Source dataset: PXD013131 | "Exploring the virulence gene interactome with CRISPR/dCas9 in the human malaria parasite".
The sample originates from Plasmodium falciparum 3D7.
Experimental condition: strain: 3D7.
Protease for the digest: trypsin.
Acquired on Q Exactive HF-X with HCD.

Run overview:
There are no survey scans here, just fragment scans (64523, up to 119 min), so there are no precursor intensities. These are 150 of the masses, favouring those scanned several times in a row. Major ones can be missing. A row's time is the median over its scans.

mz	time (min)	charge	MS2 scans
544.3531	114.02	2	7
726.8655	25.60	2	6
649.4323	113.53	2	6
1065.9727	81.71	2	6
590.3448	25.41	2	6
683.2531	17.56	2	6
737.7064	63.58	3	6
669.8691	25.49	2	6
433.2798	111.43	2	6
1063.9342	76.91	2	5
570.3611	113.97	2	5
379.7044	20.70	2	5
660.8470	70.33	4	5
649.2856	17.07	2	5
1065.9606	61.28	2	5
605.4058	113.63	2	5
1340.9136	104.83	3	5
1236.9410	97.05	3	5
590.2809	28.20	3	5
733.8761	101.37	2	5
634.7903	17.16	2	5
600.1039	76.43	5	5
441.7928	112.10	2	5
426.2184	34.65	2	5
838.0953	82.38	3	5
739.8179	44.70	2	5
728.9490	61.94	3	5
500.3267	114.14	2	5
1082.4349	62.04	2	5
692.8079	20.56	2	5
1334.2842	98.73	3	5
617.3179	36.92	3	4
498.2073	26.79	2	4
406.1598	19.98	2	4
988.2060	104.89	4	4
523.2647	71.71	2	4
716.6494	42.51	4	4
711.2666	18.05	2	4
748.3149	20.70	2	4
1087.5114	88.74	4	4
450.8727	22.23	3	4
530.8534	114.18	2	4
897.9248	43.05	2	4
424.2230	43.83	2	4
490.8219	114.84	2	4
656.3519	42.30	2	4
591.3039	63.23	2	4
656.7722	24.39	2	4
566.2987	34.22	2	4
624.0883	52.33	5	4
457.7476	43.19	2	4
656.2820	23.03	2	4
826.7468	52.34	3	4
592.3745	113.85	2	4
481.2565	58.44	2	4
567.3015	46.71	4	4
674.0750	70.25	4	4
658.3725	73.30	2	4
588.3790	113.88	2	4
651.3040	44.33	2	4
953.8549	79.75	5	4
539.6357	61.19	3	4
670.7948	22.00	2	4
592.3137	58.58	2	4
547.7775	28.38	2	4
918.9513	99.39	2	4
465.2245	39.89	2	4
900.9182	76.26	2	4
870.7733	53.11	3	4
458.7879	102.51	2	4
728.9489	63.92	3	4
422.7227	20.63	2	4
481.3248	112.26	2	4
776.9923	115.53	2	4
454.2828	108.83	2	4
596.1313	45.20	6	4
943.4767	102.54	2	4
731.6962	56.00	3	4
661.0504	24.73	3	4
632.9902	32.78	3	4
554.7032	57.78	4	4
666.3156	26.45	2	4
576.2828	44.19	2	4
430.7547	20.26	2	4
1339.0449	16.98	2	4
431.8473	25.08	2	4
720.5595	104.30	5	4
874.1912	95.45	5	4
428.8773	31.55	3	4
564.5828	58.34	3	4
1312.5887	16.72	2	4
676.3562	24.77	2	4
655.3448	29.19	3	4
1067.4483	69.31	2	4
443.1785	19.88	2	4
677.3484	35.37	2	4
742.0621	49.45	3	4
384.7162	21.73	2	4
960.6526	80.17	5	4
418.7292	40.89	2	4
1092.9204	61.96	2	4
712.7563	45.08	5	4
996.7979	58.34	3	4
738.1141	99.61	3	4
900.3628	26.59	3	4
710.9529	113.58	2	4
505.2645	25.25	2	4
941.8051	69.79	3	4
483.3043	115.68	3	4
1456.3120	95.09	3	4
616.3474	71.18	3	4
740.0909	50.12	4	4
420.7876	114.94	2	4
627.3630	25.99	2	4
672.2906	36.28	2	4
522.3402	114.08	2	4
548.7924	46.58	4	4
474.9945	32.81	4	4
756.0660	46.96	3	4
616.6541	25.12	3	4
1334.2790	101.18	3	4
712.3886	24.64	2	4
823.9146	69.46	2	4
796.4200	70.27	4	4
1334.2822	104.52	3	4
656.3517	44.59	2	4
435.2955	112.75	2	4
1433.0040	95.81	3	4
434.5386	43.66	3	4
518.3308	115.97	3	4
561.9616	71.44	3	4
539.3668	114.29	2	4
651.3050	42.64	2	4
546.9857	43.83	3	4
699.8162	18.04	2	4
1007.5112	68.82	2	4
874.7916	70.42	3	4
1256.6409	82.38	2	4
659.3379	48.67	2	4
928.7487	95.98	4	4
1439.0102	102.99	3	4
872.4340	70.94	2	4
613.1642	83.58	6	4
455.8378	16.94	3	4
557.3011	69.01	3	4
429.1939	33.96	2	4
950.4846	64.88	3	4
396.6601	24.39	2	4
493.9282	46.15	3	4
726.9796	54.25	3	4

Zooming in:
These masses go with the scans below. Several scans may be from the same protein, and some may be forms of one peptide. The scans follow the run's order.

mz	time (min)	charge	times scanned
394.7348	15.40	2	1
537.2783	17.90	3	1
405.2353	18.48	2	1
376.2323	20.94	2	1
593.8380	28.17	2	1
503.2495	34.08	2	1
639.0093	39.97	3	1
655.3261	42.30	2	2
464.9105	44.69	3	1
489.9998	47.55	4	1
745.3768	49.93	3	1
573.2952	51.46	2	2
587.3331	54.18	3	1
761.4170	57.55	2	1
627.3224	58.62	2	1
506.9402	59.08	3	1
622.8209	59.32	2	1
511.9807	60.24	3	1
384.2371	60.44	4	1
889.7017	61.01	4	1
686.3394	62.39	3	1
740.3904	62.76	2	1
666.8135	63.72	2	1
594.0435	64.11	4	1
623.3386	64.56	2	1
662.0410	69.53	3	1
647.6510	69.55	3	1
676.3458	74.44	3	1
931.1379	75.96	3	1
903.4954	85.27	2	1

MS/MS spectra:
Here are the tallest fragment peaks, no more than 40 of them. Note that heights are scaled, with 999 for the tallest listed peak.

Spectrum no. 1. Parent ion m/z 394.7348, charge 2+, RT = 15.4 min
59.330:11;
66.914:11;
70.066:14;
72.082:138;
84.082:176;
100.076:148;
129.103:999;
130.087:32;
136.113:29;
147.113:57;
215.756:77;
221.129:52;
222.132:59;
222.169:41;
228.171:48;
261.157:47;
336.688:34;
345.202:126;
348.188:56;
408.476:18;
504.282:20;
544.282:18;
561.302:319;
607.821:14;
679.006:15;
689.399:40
What each peak is: 147.113 is y1 +K, 261.157 is y2 +N, 348.188 is y3 +S, 504.282 is y5 +GV, 561.302 is y6 +G, 689.399 is y7 +K, 345.202 is y7^2+, 228.171 is b2 +VK, 129.103 is y1-H2O, 130.087 is y1-NH3, 544.282 is y6-NH3, 336.688 is y7-NH3^2+, 72.082 is imm. V, 84.082 is imm. K-NH3
First choice: VKGGVSNK
Confidence in the match: confident
From: Uncharacterized protein (PF3D7_1449200, C6S3J1)

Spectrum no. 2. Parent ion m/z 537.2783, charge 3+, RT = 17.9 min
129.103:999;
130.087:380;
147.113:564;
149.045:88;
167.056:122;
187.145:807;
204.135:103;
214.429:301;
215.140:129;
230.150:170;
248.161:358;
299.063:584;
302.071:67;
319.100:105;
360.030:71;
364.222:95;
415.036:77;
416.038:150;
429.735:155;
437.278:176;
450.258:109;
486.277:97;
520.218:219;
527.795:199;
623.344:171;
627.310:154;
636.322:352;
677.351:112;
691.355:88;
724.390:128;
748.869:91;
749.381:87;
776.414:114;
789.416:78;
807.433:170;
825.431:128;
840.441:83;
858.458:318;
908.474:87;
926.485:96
What each peak is: 147.113 is y1 +K, 204.135 is y2 +G, 677.351 is y6, 776.414 is y7 +V, 627.310 is y11^2+, 691.355 is y12^2+ +K, 748.869 is y13^2+ +D, 129.103 is y1-H2O, 130.087 is y1-NH3
First choice: IDKPNHEVTKDEGK
Confidence in the match: confident
From: Ras-related protein Rab-18 (PF3D7_0807300, Q7K6B0)

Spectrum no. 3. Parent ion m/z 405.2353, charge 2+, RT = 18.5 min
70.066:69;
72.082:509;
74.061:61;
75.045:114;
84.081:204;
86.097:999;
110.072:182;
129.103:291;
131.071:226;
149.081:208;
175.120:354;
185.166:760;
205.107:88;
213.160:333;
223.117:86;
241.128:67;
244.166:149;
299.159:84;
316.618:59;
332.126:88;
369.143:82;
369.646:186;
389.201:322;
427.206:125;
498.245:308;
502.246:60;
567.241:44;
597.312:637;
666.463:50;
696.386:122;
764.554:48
What each peak is: 175.120 is y1 +R, 427.206 is y3 +HD, 498.245 is y4 +A, 597.312 is y5 +V, 299.159 is y5^2+, 696.386 is y6 +V, 213.160 is b2 +IV, 185.166 is a2, 72.082 is imm. V, 86.097 is imm. L/I, 110.072 is imm. H
First choice: IVVAHDR
Confidence in the match: confident
From: Eukaryotic translation initiation factor 3 subunit I (PF3D7_0716800, Q8IBT2)

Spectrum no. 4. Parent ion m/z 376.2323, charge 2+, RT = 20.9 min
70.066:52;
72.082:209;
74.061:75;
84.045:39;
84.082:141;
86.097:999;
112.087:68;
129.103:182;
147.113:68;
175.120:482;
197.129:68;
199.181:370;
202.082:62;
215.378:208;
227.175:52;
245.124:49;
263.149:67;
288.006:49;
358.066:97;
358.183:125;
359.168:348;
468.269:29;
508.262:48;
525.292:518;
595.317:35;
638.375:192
What each peak is: 175.120 is y1 +R, 468.269 is y4 +GHV, 525.292 is y5 +G, 263.149 is y5^2+, 638.375 is y6 +L, 227.175 is b2 +IL, 508.262 is y5-NH3, 199.181 is a2, 72.082 is imm. V, 86.097 is imm. L/I, 112.087 is imm. R-NH3
First choice: ILGGHVR
Confidence in the match: probable
From: Long-chain-fatty-acid--CoA ligase (PF3D7_0525100, Q8I3L4)

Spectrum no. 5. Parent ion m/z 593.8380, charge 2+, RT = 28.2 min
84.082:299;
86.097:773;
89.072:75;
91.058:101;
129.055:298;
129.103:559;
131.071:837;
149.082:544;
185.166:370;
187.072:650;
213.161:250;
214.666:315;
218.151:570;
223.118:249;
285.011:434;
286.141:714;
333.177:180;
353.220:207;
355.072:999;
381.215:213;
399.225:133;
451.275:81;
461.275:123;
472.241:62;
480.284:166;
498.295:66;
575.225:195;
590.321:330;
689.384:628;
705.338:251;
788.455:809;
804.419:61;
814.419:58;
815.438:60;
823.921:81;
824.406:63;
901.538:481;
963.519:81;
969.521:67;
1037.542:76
What each peak is: 218.151 is y2 +AK, 333.177 is y3 +D, 461.275 is y4 +K, 590.321 is y5 +E, 689.384 is y6 +V, 788.455 is y7 +V, 901.538 is y8 +I, 451.275 is y8^2+, 187.072 is b2 +EG, 286.141 is b3 +V, 399.225 is b4 +I, 498.295 is b5 +V, 969.521 is b9, 129.103 is y1-H2O, 381.215 is b4-H2O, 480.284 is b5-H2O, 185.166 is internal VI-CO, 213.161 is internal VI, 472.241 is internal VEKD, 84.082 is imm. K-NH3, 86.097 is imm. L/I
First choice: EGVIVVEKDAK
Confidence in the match: confident
From: 40S ribosomal protein S10, putative (PF3D7_0719700, Q8IBQ5)

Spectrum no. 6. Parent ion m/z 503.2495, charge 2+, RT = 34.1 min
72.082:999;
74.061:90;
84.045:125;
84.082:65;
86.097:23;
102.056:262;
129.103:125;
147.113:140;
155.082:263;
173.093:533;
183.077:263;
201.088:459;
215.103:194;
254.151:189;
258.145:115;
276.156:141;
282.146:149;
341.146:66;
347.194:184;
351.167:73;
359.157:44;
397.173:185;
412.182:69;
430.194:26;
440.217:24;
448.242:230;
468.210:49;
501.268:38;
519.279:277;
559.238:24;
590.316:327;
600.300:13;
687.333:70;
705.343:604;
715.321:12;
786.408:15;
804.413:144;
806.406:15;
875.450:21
What each peak is: none made
First choice: no confident match

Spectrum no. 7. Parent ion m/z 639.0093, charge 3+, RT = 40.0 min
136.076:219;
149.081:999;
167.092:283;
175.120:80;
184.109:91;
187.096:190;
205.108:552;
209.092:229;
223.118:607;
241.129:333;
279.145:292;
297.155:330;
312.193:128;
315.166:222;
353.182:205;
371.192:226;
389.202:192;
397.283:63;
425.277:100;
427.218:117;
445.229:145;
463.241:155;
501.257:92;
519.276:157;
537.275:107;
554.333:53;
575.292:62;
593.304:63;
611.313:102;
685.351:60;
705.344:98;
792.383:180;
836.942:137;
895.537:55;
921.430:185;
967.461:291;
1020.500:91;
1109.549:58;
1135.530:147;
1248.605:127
What each peak is: 175.120 is y1 +R, 792.383 is y7, 921.430 is y8 +E, 1020.500 is y9 +V, 1135.530 is y10 +D, 1248.605 is y11 +L, 836.942 is y15^2+, 554.333 is b5, 895.537 is b8 +ILD
First choice: NKPTLILDVEGTDSKER
Confidence in the match: probable
From: Protein SEY1 homolog (SEY1, Q8ILT5)

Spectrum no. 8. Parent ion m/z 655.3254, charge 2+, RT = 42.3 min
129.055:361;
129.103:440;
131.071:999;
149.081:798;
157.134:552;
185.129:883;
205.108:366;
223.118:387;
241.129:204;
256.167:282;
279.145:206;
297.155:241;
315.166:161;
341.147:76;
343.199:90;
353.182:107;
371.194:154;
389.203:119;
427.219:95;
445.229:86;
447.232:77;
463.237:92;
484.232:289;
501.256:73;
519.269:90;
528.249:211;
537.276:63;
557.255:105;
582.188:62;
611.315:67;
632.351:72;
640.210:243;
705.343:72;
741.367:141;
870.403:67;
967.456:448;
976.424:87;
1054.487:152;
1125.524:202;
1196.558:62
What each peak is: 528.249 is y4, 741.367 is y6 +NV, 870.403 is y7 +E, 967.456 is y8 +P, 484.232 is y8^2+, 1054.487 is y9 +S, 1125.524 is y10 +A, 1196.558 is y11 +A, 185.129 is b2 +LA, 256.167 is b3 +A, 343.199 is b4 +S, 129.103 is y1-H2O, 157.134 is a2, 341.147 is internal PEN
First choice: LAASPENVSMYK
Confidence in the match: confident
From: Translocation protein SEC62 (PF3D7_1438100, Q8IL86)

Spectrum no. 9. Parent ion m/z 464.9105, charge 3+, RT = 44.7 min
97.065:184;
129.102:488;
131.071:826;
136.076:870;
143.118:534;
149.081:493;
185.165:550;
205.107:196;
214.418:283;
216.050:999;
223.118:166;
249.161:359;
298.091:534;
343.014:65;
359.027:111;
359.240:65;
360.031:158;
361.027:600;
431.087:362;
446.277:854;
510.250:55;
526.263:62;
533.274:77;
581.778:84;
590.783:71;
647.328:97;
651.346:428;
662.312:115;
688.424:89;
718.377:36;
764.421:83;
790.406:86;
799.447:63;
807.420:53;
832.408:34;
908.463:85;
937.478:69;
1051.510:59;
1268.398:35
What each peak is: 533.274 is y4, 662.312 is y5 +E, 790.406 is y6 +K, 937.478 is y7 +F, 1051.510 is y8 +N, 526.263 is y8^2+, 590.783 is y9^2+ +E, 647.328 is y10^2+ +I, 129.102 is y1-H2O, 581.778 is y9-H2O^2+, 185.165 is a2
First choice: VIENFKEWAEK
Confidence in the match: probable
From: Protein SEY1 homolog (SEY1, Q8ILT5)

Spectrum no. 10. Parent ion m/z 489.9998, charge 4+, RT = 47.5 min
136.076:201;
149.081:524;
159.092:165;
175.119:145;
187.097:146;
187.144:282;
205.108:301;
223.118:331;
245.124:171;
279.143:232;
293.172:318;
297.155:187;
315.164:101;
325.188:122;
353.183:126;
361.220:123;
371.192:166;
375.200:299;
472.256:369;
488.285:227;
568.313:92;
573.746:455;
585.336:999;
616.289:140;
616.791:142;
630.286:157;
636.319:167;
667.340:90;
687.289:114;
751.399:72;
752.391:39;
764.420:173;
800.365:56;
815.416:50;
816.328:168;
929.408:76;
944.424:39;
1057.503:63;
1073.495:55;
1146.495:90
What each peak is: 375.200 is y3 +NNK, 488.285 is y4 +L, 585.336 is y5 +P, 293.172 is y5^2+, 1146.495 is b9, 573.746 is b9^2+, 630.286 is b10^2+ +L, 568.313 is y5-NH3, 325.188 is internal PLN, 159.092 is imm. W
First choice: SDKEWNRDDLLPLNNK
Confidence in the match: probable
From: L-lactate dehydrogenase (PF3D7_1324900, Q76NM3)

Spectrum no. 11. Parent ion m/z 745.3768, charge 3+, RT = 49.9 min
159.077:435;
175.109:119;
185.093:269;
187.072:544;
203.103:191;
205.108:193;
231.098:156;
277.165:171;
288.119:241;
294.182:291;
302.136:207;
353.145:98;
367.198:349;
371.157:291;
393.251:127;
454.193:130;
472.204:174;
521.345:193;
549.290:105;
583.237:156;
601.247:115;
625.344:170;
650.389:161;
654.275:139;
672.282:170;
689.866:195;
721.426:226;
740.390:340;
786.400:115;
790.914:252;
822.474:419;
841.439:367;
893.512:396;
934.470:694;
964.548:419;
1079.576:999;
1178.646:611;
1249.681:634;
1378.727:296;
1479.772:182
What each peak is: none made
First choice: no peptide assigned

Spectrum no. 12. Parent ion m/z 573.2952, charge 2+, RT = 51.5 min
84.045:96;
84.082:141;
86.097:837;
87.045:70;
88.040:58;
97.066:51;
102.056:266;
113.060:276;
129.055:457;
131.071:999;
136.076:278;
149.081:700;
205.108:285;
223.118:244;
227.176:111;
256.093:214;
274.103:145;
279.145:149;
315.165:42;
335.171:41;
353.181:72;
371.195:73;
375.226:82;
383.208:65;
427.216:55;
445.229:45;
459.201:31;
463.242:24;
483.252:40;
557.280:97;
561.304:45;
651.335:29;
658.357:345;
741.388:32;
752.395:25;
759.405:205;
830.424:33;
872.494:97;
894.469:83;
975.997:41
What each peak is: 375.226 is y3 +VEK, 561.304 is y4 +W, 658.357 is y5 +P, 759.405 is y6 +T, 872.494 is y7 +L, 274.103 is b3 +GSE, 741.388 is y6-H2O, 371.195 is y6-H2O^2+, 256.093 is b3-H2O, 383.208 is internal PWV, 84.045 is imm. E-H2O, 84.082 is imm. K-NH3, 86.097 is imm. L/I, 102.056 is imm. E
First choice: GSELTPWVEK
Confidence in the match: confident
From: Replication factor C subunit 3, putative (PF3D7_1463200, Q8IKK4)

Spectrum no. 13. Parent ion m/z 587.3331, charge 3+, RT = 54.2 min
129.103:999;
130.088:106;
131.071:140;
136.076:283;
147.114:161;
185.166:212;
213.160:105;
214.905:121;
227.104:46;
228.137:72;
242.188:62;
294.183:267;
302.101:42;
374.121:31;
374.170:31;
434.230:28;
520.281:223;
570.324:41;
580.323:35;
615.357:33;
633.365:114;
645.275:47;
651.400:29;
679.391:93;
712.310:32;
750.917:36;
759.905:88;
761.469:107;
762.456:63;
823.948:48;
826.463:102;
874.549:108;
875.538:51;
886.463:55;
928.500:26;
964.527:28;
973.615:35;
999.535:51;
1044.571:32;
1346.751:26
What each peak is: 147.114 is y1 +K, 294.183 is y2 +F, 520.281 is y4 +PE, 633.365 is y5 +L, 761.469 is y6 +K, 874.549 is y7 +I, 973.615 is y8 +V, 1346.751 is y11 +DEE, 759.905 is y13^2+ +AT, 823.948 is y14^2+ +K, 242.188 is b2 +IK, 886.463 is b8, 999.535 is b9 +I, 129.103 is y1-H2O, 130.088 is y1-NH3, 615.357 is y5-H2O, 750.917 is y13-H2O^2+, 374.121 is internal DEE, 374.170 is internal PEF
First choice: IKATDEEVIKLPEFK
Confidence in the match: confident
From: Long-chain-fatty-acid--CoA ligase (PF3D7_0525100, Q8I3L4)

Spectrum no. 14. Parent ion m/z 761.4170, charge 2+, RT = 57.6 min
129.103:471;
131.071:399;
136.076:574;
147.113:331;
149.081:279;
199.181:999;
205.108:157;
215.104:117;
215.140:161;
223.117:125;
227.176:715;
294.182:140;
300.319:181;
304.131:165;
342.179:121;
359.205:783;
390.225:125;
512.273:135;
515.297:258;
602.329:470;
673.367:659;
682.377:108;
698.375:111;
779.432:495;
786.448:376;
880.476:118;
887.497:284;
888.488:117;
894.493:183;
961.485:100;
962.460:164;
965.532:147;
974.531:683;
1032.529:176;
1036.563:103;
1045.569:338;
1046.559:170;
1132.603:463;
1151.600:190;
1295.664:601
What each peak is: none made
First choice: none found

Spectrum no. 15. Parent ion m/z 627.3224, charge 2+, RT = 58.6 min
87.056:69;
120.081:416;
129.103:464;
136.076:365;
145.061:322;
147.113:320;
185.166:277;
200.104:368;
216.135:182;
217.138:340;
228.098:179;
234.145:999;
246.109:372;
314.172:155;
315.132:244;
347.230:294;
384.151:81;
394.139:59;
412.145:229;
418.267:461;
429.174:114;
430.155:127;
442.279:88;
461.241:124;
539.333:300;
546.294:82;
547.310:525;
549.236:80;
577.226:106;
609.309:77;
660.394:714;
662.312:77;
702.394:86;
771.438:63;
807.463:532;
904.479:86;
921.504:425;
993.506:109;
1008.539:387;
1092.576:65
What each peak is: 147.113 is y1 +K, 234.145 is y2 +S, 347.230 is y3 +I, 418.267 is y4 +A, 547.310 is y5 +E, 660.394 is y6 +L, 807.463 is y7 +F, 921.504 is y8 +N, 1008.539 is y9 +S, 145.061 is b2 +SG, 246.109 is b3 +T, 129.103 is y1-H2O, 216.135 is y2-H2O, 904.479 is y8-NH3, 546.294 is y10-H2O^2+, 228.098 is b3-H2O, 315.132 is b4-H2O, 429.174 is b5-H2O, 430.155 is b5-NH3, 577.226 is b6-NH3, 314.172 is internal LEA, 461.241 is internal FLEA, 87.056 is imm. N, 120.081 is imm. F
First choice: SGTSNFLEAISK
Confidence in the match: confident
From: Endoplasmin, putative (PF3D7_1222300, Q8I0V4)

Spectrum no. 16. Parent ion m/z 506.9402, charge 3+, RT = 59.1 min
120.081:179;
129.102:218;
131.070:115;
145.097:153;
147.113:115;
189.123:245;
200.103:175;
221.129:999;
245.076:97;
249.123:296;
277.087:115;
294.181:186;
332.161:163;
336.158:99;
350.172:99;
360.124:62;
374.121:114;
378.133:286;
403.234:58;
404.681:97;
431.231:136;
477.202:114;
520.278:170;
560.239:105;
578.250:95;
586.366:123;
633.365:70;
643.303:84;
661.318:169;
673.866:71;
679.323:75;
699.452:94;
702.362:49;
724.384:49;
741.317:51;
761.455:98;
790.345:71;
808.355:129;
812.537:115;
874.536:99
Against scan 13, this peptide measures about 241.18 Da lighter. Recurring here: that scan's y1, y2, y4, y5, y6 and y7.
What each peak is: 147.113 is y1 +K, 294.181 is y2 +F, 520.278 is y4 +PE, 633.365 is y5 +L, 761.455 is y6 +K, 874.536 is y7 +I, 673.866 is y11^2+, 724.384 is y12^2+ +T, 129.102 is y1-H2O, 145.097 is a2, 374.121 is internal DEE, 120.081 is imm. F
First choice: ATDEEVIKLPEFK
Confidence in the match: confident
From: Long-chain-fatty-acid--CoA ligase (PF3D7_0525100, Q8I3L4)

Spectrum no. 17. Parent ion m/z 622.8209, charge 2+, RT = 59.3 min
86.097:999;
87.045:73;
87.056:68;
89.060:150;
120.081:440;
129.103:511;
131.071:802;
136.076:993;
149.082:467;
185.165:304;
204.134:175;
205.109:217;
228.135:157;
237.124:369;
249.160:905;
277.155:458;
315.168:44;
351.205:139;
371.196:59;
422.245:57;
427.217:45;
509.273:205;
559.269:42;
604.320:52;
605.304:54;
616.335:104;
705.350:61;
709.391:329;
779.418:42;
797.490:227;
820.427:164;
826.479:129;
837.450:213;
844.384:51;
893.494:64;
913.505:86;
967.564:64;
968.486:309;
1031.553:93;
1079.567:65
What each peak is: 204.134 is y2 +GK, 351.205 is y3 +F, 422.245 is y4 +A, 509.273 is y5 +S, 709.391 is y7 +SI, 837.450 is y8 +Q, 968.486 is y9 +M, 277.155 is b2 +LY, 129.103 is y1-H2O, 820.427 is y8-NH3, 249.160 is a2, 86.097 is imm. L/I, 120.081 is imm. F, 136.076 is imm. Y
First choice: LYMQSISAFGK
Confidence in the match: confident
From: Rab GDP dissociation inhibitor (PF3D7_1242800, Q8I501)

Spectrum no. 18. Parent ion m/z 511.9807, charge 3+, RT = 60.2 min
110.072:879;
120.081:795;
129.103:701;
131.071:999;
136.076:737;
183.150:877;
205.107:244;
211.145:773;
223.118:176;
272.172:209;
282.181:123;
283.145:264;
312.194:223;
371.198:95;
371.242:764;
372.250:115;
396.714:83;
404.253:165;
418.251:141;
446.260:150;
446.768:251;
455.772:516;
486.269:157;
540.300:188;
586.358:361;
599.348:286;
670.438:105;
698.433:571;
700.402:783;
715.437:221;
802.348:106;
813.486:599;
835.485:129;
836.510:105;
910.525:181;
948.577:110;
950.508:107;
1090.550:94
What each peak is: 586.358 is y5, 836.510 is y7 +HL, 698.433 is b6, 835.485 is b7 +H, 418.251 is b7^2+, 948.577 is b8 +L, 129.103 is y1-H2O, 670.438 is a6, 282.181 is internal PAL, 312.194 is internal LPT, 110.072 is imm. H, 120.081 is imm. F
First choice: LRFPALHLPTLQK
Confidence in the match: probable
From: 60S ribosomal protein L18a (PF3D7_1341200, Q8IDS6)

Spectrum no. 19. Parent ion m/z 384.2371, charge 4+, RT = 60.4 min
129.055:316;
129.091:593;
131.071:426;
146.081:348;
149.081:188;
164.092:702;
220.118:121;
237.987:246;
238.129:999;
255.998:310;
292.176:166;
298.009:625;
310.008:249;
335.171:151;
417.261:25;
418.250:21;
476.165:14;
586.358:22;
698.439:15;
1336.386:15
The same neutral mass as scan 18, in a different charge state and at about the same time. The peaks in common include scan 18's b6, b7^2+ and y5.
What each peak is: 586.358 is y5, 417.261 is b3 +LRF, 698.439 is b6 +PAL, 418.250 is b7^2+ +H
First choice: LRFPALHLPTLQK
Confidence in the match: probable
From: 60S ribosomal protein L18a (PF3D7_1341200, Q8IDS6)

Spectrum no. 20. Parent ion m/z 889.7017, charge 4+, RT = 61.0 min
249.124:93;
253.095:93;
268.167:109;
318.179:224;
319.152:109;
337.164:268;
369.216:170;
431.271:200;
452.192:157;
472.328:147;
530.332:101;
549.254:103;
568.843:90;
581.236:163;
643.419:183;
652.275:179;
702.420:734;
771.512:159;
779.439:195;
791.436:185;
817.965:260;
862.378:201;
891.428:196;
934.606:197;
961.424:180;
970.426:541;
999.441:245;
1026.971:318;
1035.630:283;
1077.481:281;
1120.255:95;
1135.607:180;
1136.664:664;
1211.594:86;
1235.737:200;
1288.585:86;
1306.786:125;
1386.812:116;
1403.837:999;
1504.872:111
What each peak is: none made
First choice: no reliable match

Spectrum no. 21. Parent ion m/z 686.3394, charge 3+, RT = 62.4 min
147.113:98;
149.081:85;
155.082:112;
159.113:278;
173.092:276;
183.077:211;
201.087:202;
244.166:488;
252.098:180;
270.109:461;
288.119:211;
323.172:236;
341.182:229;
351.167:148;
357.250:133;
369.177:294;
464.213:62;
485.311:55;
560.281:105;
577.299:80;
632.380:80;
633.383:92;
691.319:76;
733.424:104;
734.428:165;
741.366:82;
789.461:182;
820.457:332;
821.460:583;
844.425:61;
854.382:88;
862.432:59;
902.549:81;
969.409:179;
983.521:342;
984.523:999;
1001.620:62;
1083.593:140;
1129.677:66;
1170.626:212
What each peak is: 147.113 is y1 +K, 560.281 is y5, 691.319 is y6 +M, 854.382 is y7 +Y, 969.409 is y8 +D, 862.432 is b8, 844.425 is b8-H2O
First choice: AFKPTTESLIDYMNNANK
Confidence in the match: probable
From: Thioredoxin peroxidase 2 (tpx2, Q9BKL4)
Probably mixed in: EASVYSTFQLPK (2+), giving 201.087 is b2, 244.166 is y2, 288.119 is b3, 357.250 is y3, 485.311 is y4, 632.380 is y5, 733.424 is y6, 820.457 is y7, 983.521 is y8

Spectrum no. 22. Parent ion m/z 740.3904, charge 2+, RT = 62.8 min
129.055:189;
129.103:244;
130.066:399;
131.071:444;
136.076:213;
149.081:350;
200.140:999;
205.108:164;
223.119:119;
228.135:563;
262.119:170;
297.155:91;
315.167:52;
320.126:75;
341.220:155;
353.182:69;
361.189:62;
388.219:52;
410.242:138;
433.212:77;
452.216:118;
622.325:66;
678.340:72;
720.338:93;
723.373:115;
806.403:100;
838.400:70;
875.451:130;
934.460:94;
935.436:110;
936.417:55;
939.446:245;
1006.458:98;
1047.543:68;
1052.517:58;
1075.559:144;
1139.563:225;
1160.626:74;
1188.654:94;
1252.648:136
What each peak is: 452.216 is y4, 622.325 is y6 +GI, 723.373 is y7 +T, 838.400 is y8 +D, 939.446 is y9 +T, 1139.563 is y11 +SI, 1252.648 is y12 +L, 228.135 is b2 +NI, 341.220 is b3 +L, 129.103 is y1-H2O, 388.219 is y4-CH4SO, 353.182 is y7-H2O^2+, 875.451 is y9-CH4SO, 1075.559 is y11-CH4SO, 1188.654 is y12-CH4SO, 410.242 is b4-H2O, 200.140 is a2
First choice: NILSITDTGIGM(+15.99)TK
Confidence in the match: confident
From: Endoplasmin, putative (PF3D7_1222300, Q8I0V4)

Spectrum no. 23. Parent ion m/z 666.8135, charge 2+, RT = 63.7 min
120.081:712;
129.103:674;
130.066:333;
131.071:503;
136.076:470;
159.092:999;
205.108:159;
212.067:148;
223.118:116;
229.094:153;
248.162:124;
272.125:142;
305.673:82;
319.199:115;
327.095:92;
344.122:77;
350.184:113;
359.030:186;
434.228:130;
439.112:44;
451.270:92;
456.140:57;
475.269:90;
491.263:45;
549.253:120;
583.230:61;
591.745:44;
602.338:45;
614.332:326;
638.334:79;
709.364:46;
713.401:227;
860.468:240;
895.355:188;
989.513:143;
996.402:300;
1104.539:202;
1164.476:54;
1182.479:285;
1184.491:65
What each peak is: 451.270 is y3 +YLR, 614.332 is y4 +Y, 713.401 is y5 +V, 860.468 is y6 +F, 989.513 is y7 +E, 1104.539 is y8 +D, 229.094 is b2 +NN, 344.122 is b3 +D, 212.067 is b2-NH3, 327.095 is b3-NH3, 456.140 is b4-NH3, 120.081 is imm. F, 136.076 is imm. Y
First choice: NNDEFVYYLR
Confidence in the match: confident
From: Phospholipid/glycerol acyltransferase domain-containing protein (PF3D7_1447700, Q8IKZ8)

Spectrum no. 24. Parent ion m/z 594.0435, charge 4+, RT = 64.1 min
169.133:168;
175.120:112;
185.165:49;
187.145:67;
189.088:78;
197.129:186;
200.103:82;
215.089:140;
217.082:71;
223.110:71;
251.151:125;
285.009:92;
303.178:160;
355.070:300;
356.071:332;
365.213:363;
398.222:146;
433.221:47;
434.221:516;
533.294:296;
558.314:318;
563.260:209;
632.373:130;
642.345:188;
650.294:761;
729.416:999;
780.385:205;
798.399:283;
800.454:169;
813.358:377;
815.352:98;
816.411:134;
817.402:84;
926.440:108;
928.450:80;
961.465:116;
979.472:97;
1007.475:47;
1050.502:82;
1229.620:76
What each peak is: 175.120 is y1 +R, 303.178 is y3 +AG, 434.221 is y4 +M, 563.260 is y5 +E, 650.294 is y6 +S, 813.358 is y7 +Y, 926.440 is y8 +L, 433.221 is b3 +EFR, 1007.475 is b8, 961.465 is b17-H2O^2+
First choice: EFRDTTKEGAIAQLYSEMAGR
Confidence in the match: probable
From: 60S ribosomal protein L18a (PF3D7_1341200, Q8IDS6)
Probably mixed in: IHFMLSSYAPVVSAEK (3+), giving 251.151 is b2, 398.222 is b3, 533.294 is y5, 642.345 is b5, 729.416 is y7, 800.454 is y8, 816.411 is b7, 979.472 is b8

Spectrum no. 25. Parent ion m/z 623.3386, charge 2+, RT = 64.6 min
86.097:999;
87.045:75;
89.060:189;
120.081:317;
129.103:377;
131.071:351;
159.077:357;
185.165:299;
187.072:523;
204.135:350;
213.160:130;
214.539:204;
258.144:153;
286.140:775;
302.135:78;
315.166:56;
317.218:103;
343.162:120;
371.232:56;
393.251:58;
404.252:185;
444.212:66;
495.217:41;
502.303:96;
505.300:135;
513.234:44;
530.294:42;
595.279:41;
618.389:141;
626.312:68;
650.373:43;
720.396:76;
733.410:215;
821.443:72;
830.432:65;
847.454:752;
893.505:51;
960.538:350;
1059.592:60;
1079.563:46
What each peak is: 204.135 is y2 +GK, 317.218 is y3 +I, 404.252 is y4 +S, 505.300 is y5 +T, 618.389 is y6 +L, 733.410 is y7 +D, 847.454 is y8 +N, 960.538 is y9 +I, 187.072 is b2 +AD, 286.140 is b3 +V, 129.103 is y1-H2O, 830.432 is y8-NH3, 159.077 is a2, 258.144 is a3, 185.165 is internal VI-CO, 213.160 is internal VI, 343.162 is internal IND, 444.212 is internal NDLT, 86.097 is imm. L/I
First choice: ADVINDLTSIGK
Confidence in the match: confident
From: Long-chain-fatty-acid--CoA ligase (PF3D7_0525100, Q8I3L4)

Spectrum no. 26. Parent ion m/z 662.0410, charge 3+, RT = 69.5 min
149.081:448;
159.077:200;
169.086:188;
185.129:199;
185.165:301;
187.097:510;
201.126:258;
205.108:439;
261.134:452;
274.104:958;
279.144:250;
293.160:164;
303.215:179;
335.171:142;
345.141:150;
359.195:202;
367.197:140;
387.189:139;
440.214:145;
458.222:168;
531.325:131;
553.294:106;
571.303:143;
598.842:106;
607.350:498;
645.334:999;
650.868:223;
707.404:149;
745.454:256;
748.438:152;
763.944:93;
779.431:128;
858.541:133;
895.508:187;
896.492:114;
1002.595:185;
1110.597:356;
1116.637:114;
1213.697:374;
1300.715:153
What each peak is: 303.215 is y2 +RK, 531.325 is y4 +ID, 745.454 is y6 +TI, 858.541 is y7 +L, 1002.595 is y9 +GS, 1116.637 is y10 +N, 1213.697 is y11 +P, 607.350 is y11^2+, 1300.715 is y12 +S, 650.868 is y12^2+, 707.404 is y13^2+ +L, 763.944 is y14^2+ +L, 159.077 is b2 +TG, 274.104 is b3 +D, 387.189 is b4 +I, 458.222 is b5 +A, 571.303 is b6 +L, 598.842 is y11-NH3^2+, 440.214 is b5-H2O, 553.294 is b6-H2O, 359.195 is a4, 185.129 is internal IA
First choice: TGDIALLSPNGSLTIIDRK
Confidence in the match: confident
From: Long-chain-fatty-acid--CoA ligase (PF3D7_0525100, Q8I3L4)

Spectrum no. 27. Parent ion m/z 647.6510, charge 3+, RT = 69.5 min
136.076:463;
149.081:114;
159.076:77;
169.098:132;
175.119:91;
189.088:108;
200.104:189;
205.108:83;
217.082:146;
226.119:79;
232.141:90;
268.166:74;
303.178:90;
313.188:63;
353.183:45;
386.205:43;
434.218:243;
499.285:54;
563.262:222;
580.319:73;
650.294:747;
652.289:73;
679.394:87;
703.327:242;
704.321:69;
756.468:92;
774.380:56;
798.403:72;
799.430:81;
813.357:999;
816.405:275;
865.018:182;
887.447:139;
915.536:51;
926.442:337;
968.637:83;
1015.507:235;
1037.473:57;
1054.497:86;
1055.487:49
Compared with scan 24, the neutral mass is about 432.21 Da lighter. Recurring here: that scan's y1, y3, y4, y5, y6, y7 and y8.
What each peak is: 175.119 is y1 +R, 232.141 is y2 +G, 303.178 is y3 +A, 434.218 is y4 +M, 563.262 is y5 +E, 650.294 is y6 +S, 813.357 is y7 +Y, 926.442 is y8 +L, 1054.497 is y9 +Q, 217.082 is b2 +DT, 703.327 is b7, 816.405 is b8 +I, 887.447 is b9 +A, 1015.507 is b10 +Q, 1037.473 is y9-NH3, 798.403 is b8-H2O, 189.088 is a2, 200.104 is internal AQ, 313.188 is internal IAQ, 386.205 is internal KEGA, 136.076 is imm. Y
First choice: DTTKEGAIAQLYSEMAGR
Confidence in the match: confident
From: 60S ribosomal protein L18a (PF3D7_1341200, Q8IDS6)

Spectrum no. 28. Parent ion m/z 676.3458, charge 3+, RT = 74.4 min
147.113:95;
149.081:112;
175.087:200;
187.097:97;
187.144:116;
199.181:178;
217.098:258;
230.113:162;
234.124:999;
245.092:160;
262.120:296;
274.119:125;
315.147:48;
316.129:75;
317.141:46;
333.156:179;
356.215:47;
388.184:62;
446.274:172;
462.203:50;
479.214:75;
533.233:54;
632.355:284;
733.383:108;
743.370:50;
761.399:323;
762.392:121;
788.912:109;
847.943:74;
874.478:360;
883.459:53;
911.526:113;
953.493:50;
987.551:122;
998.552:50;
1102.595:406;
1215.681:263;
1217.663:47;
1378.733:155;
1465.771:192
What each peak is: 147.113 is y1 +K, 446.274 is y4 +GNK, 632.355 is y5 +W, 761.399 is y6 +E, 874.478 is y7 +I, 987.551 is y8 +I, 1102.595 is y9 +D, 1215.681 is y10 +I, 1378.733 is y11 +Y, 1465.771 is y12 +S, 733.383 is y12^2+, 847.943 is y14^2+ +TQ, 883.459 is y15^2+ +A, 262.120 is b2 +NF, 333.156 is b3 +A, 788.912 is y13-NH3^2+, 245.092 is b2-NH3, 315.147 is b3-H2O, 316.129 is b3-NH3, 234.124 is a2, 230.113 is internal TQ, 388.184 is internal ATQS, 479.214 is internal SYID
First choice: NFATQSYIDIIEWGNKK
Confidence in the match: confident
From: Translocation protein SEC62 (PF3D7_1438100, Q8IL86)

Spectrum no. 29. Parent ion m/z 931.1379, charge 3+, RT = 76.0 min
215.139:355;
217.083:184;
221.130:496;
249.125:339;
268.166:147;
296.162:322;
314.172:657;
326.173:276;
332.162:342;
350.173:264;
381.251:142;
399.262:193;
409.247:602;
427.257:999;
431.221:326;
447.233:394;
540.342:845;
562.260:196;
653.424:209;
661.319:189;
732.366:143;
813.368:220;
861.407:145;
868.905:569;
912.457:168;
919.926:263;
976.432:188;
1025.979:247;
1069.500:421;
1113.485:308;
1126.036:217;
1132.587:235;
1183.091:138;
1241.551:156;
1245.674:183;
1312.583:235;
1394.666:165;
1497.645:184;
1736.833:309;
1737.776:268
What each peak is: none made
First choice: not identified

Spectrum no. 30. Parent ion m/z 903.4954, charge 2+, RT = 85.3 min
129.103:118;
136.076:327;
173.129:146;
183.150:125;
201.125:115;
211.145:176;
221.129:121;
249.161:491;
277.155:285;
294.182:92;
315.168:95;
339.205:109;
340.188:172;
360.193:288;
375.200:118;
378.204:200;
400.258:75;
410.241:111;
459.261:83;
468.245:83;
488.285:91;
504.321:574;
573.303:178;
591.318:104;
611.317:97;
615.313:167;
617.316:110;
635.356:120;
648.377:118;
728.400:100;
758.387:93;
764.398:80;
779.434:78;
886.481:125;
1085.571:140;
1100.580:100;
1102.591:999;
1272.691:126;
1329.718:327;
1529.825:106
What each peak is: 375.200 is y3 +NNK, 488.285 is y4 +I, 635.356 is y5 +F, 764.398 is y6 +E, 1102.591 is y9 +PLQ, 1272.691 is y11 +GI, 1329.718 is y12 +G, 1529.825 is y14 +TV, 277.155 is b2 +YI, 378.204 is b3 +T, 591.318 is b6 +VGG, 129.103 is y1-H2O, 1085.571 is y9-NH3, 360.193 is b3-H2O, 459.261 is b4-H2O, 573.303 is b6-H2O, 249.161 is a2, 173.129 is internal TV-CO, 183.150 is internal IP-CO, 201.125 is internal TV, 211.145 is internal IP, 315.168 is internal TVGG, 339.205 is internal PLQ, 468.245 is internal PLQE, 615.313 is internal PLQEF, 728.400 is internal PLQEFI, 136.076 is imm. Y
First choice: YITVGGIPLQEFINNK
Confidence in the match: confident
From: L-lactate dehydrogenase (PF3D7_1324900, Q76NM3)

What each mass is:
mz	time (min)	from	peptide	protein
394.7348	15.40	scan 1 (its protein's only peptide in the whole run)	VKGGVSNK	Uncharacterized protein (C6S3J1) (rests on one peptide)
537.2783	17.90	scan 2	IDKPNHEVTKDEGK	Ras-related protein Rab-18 (Q7K6B0)
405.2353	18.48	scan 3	IVVAHDR	Eukaryotic translation initiation factor 3 subunit I (Q8IBT2)
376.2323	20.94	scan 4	ILGGHVR	Long-chain-fatty-acid--CoA ligase (Q8I3L4)
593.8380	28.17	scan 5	EGVIVVEKDAK	40S ribosomal protein S10, putative (Q8IBQ5)
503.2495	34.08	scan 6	unassigned	-
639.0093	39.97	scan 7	NKPTLILDVEGTDSKER	SEY1
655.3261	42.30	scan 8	LAASPENVSMYK	Translocation protein SEC62 (Q8IL86)
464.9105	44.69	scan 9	VIENFKEWAEK	SEY1
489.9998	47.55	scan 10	SDKEWNRDDLLPLNNK	L-lactate dehydrogenase (Q76NM3)
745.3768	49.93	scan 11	unassigned	-
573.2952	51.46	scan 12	GSELTPWVEK	Replication factor C subunit 3, putative (Q8IKK4)
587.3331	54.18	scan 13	IKATDEEVIKLPEFK	Long-chain-fatty-acid--CoA ligase (Q8I3L4)
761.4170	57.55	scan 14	unassigned	-
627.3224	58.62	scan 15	SGTSNFLEAISK	Endoplasmin, putative (Q8I0V4)
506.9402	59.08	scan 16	ATDEEVIKLPEFK	Long-chain-fatty-acid--CoA ligase (Q8I3L4)
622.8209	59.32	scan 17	LYMQSISAFGK	Rab GDP dissociation inhibitor (Q8I501)
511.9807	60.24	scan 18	LRFPALHLPTLQK	60S ribosomal protein L18a (Q8IDS6)
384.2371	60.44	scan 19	LRFPALHLPTLQK	60S ribosomal protein L18a (Q8IDS6)
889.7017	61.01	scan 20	unassigned	-
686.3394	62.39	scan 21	AFKPTTESLIDYMNNANK	tpx2
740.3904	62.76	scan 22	NILSITDTGIGM(+15.99)TK	Endoplasmin, putative (Q8I0V4)
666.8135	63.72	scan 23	NNDEFVYYLR	Phospholipid/glycerol acyltransferase domain-containing protein (Q8IKZ8)
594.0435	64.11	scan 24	EFRDTTKEGAIAQLYSEMAGR	60S ribosomal protein L18a (Q8IDS6)
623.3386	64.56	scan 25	ADVINDLTSIGK	Long-chain-fatty-acid--CoA ligase (Q8I3L4)
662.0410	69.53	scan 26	TGDIALLSPNGSLTIIDRK	Long-chain-fatty-acid--CoA ligase (Q8I3L4)
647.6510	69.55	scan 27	DTTKEGAIAQLYSEMAGR	60S ribosomal protein L18a (Q8IDS6)
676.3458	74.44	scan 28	NFATQSYIDIIEWGNKK	Translocation protein SEC62 (Q8IL86)
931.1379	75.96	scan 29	unassigned	-
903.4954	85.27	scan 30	YITVGGIPLQEFINNK	L-lactate dehydrogenase (Q76NM3)

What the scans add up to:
- Scans 4, 13, 16, 25 and 26: 5 peptides of Long-chain-fatty-acid--CoA ligase (PF3D7_0525100, Q8I3L4). These scans cover residues 395-401, 513-531 and 592-618 of its 673 residues.
- Scans 7 and 9: 2 peptides of Protein SEY1 homolog (SEY1, Q8ILT5). These scans cover residues 102-118 and 333-343 of its 937 residues.
- Scans 8 and 28: 2 peptides of Translocation protein SEC62 (PF3D7_1438100, Q8IL86). These scans cover residues 263-291 of its 377 residues.
- Scans 10 and 30: 2 peptides of L-lactate dehydrogenase (PF3D7_1324900, Q76NM3). These scans cover residues 89-104 and 192-207 of its 316 residues.
- Scans 15 and 22: 2 peptides of Endoplasmin, putative (PF3D7_1222300, Q8I0V4). These scans cover residues 142-155 and 168-179 of its 821 residues.
- Scans 18, 19, 24 and 27: 3 peptides of 60S ribosomal protein L18a (PF3D7_1341200, Q8IDS6). These scans cover residues 102-122 and 156-168 of its 184 residues.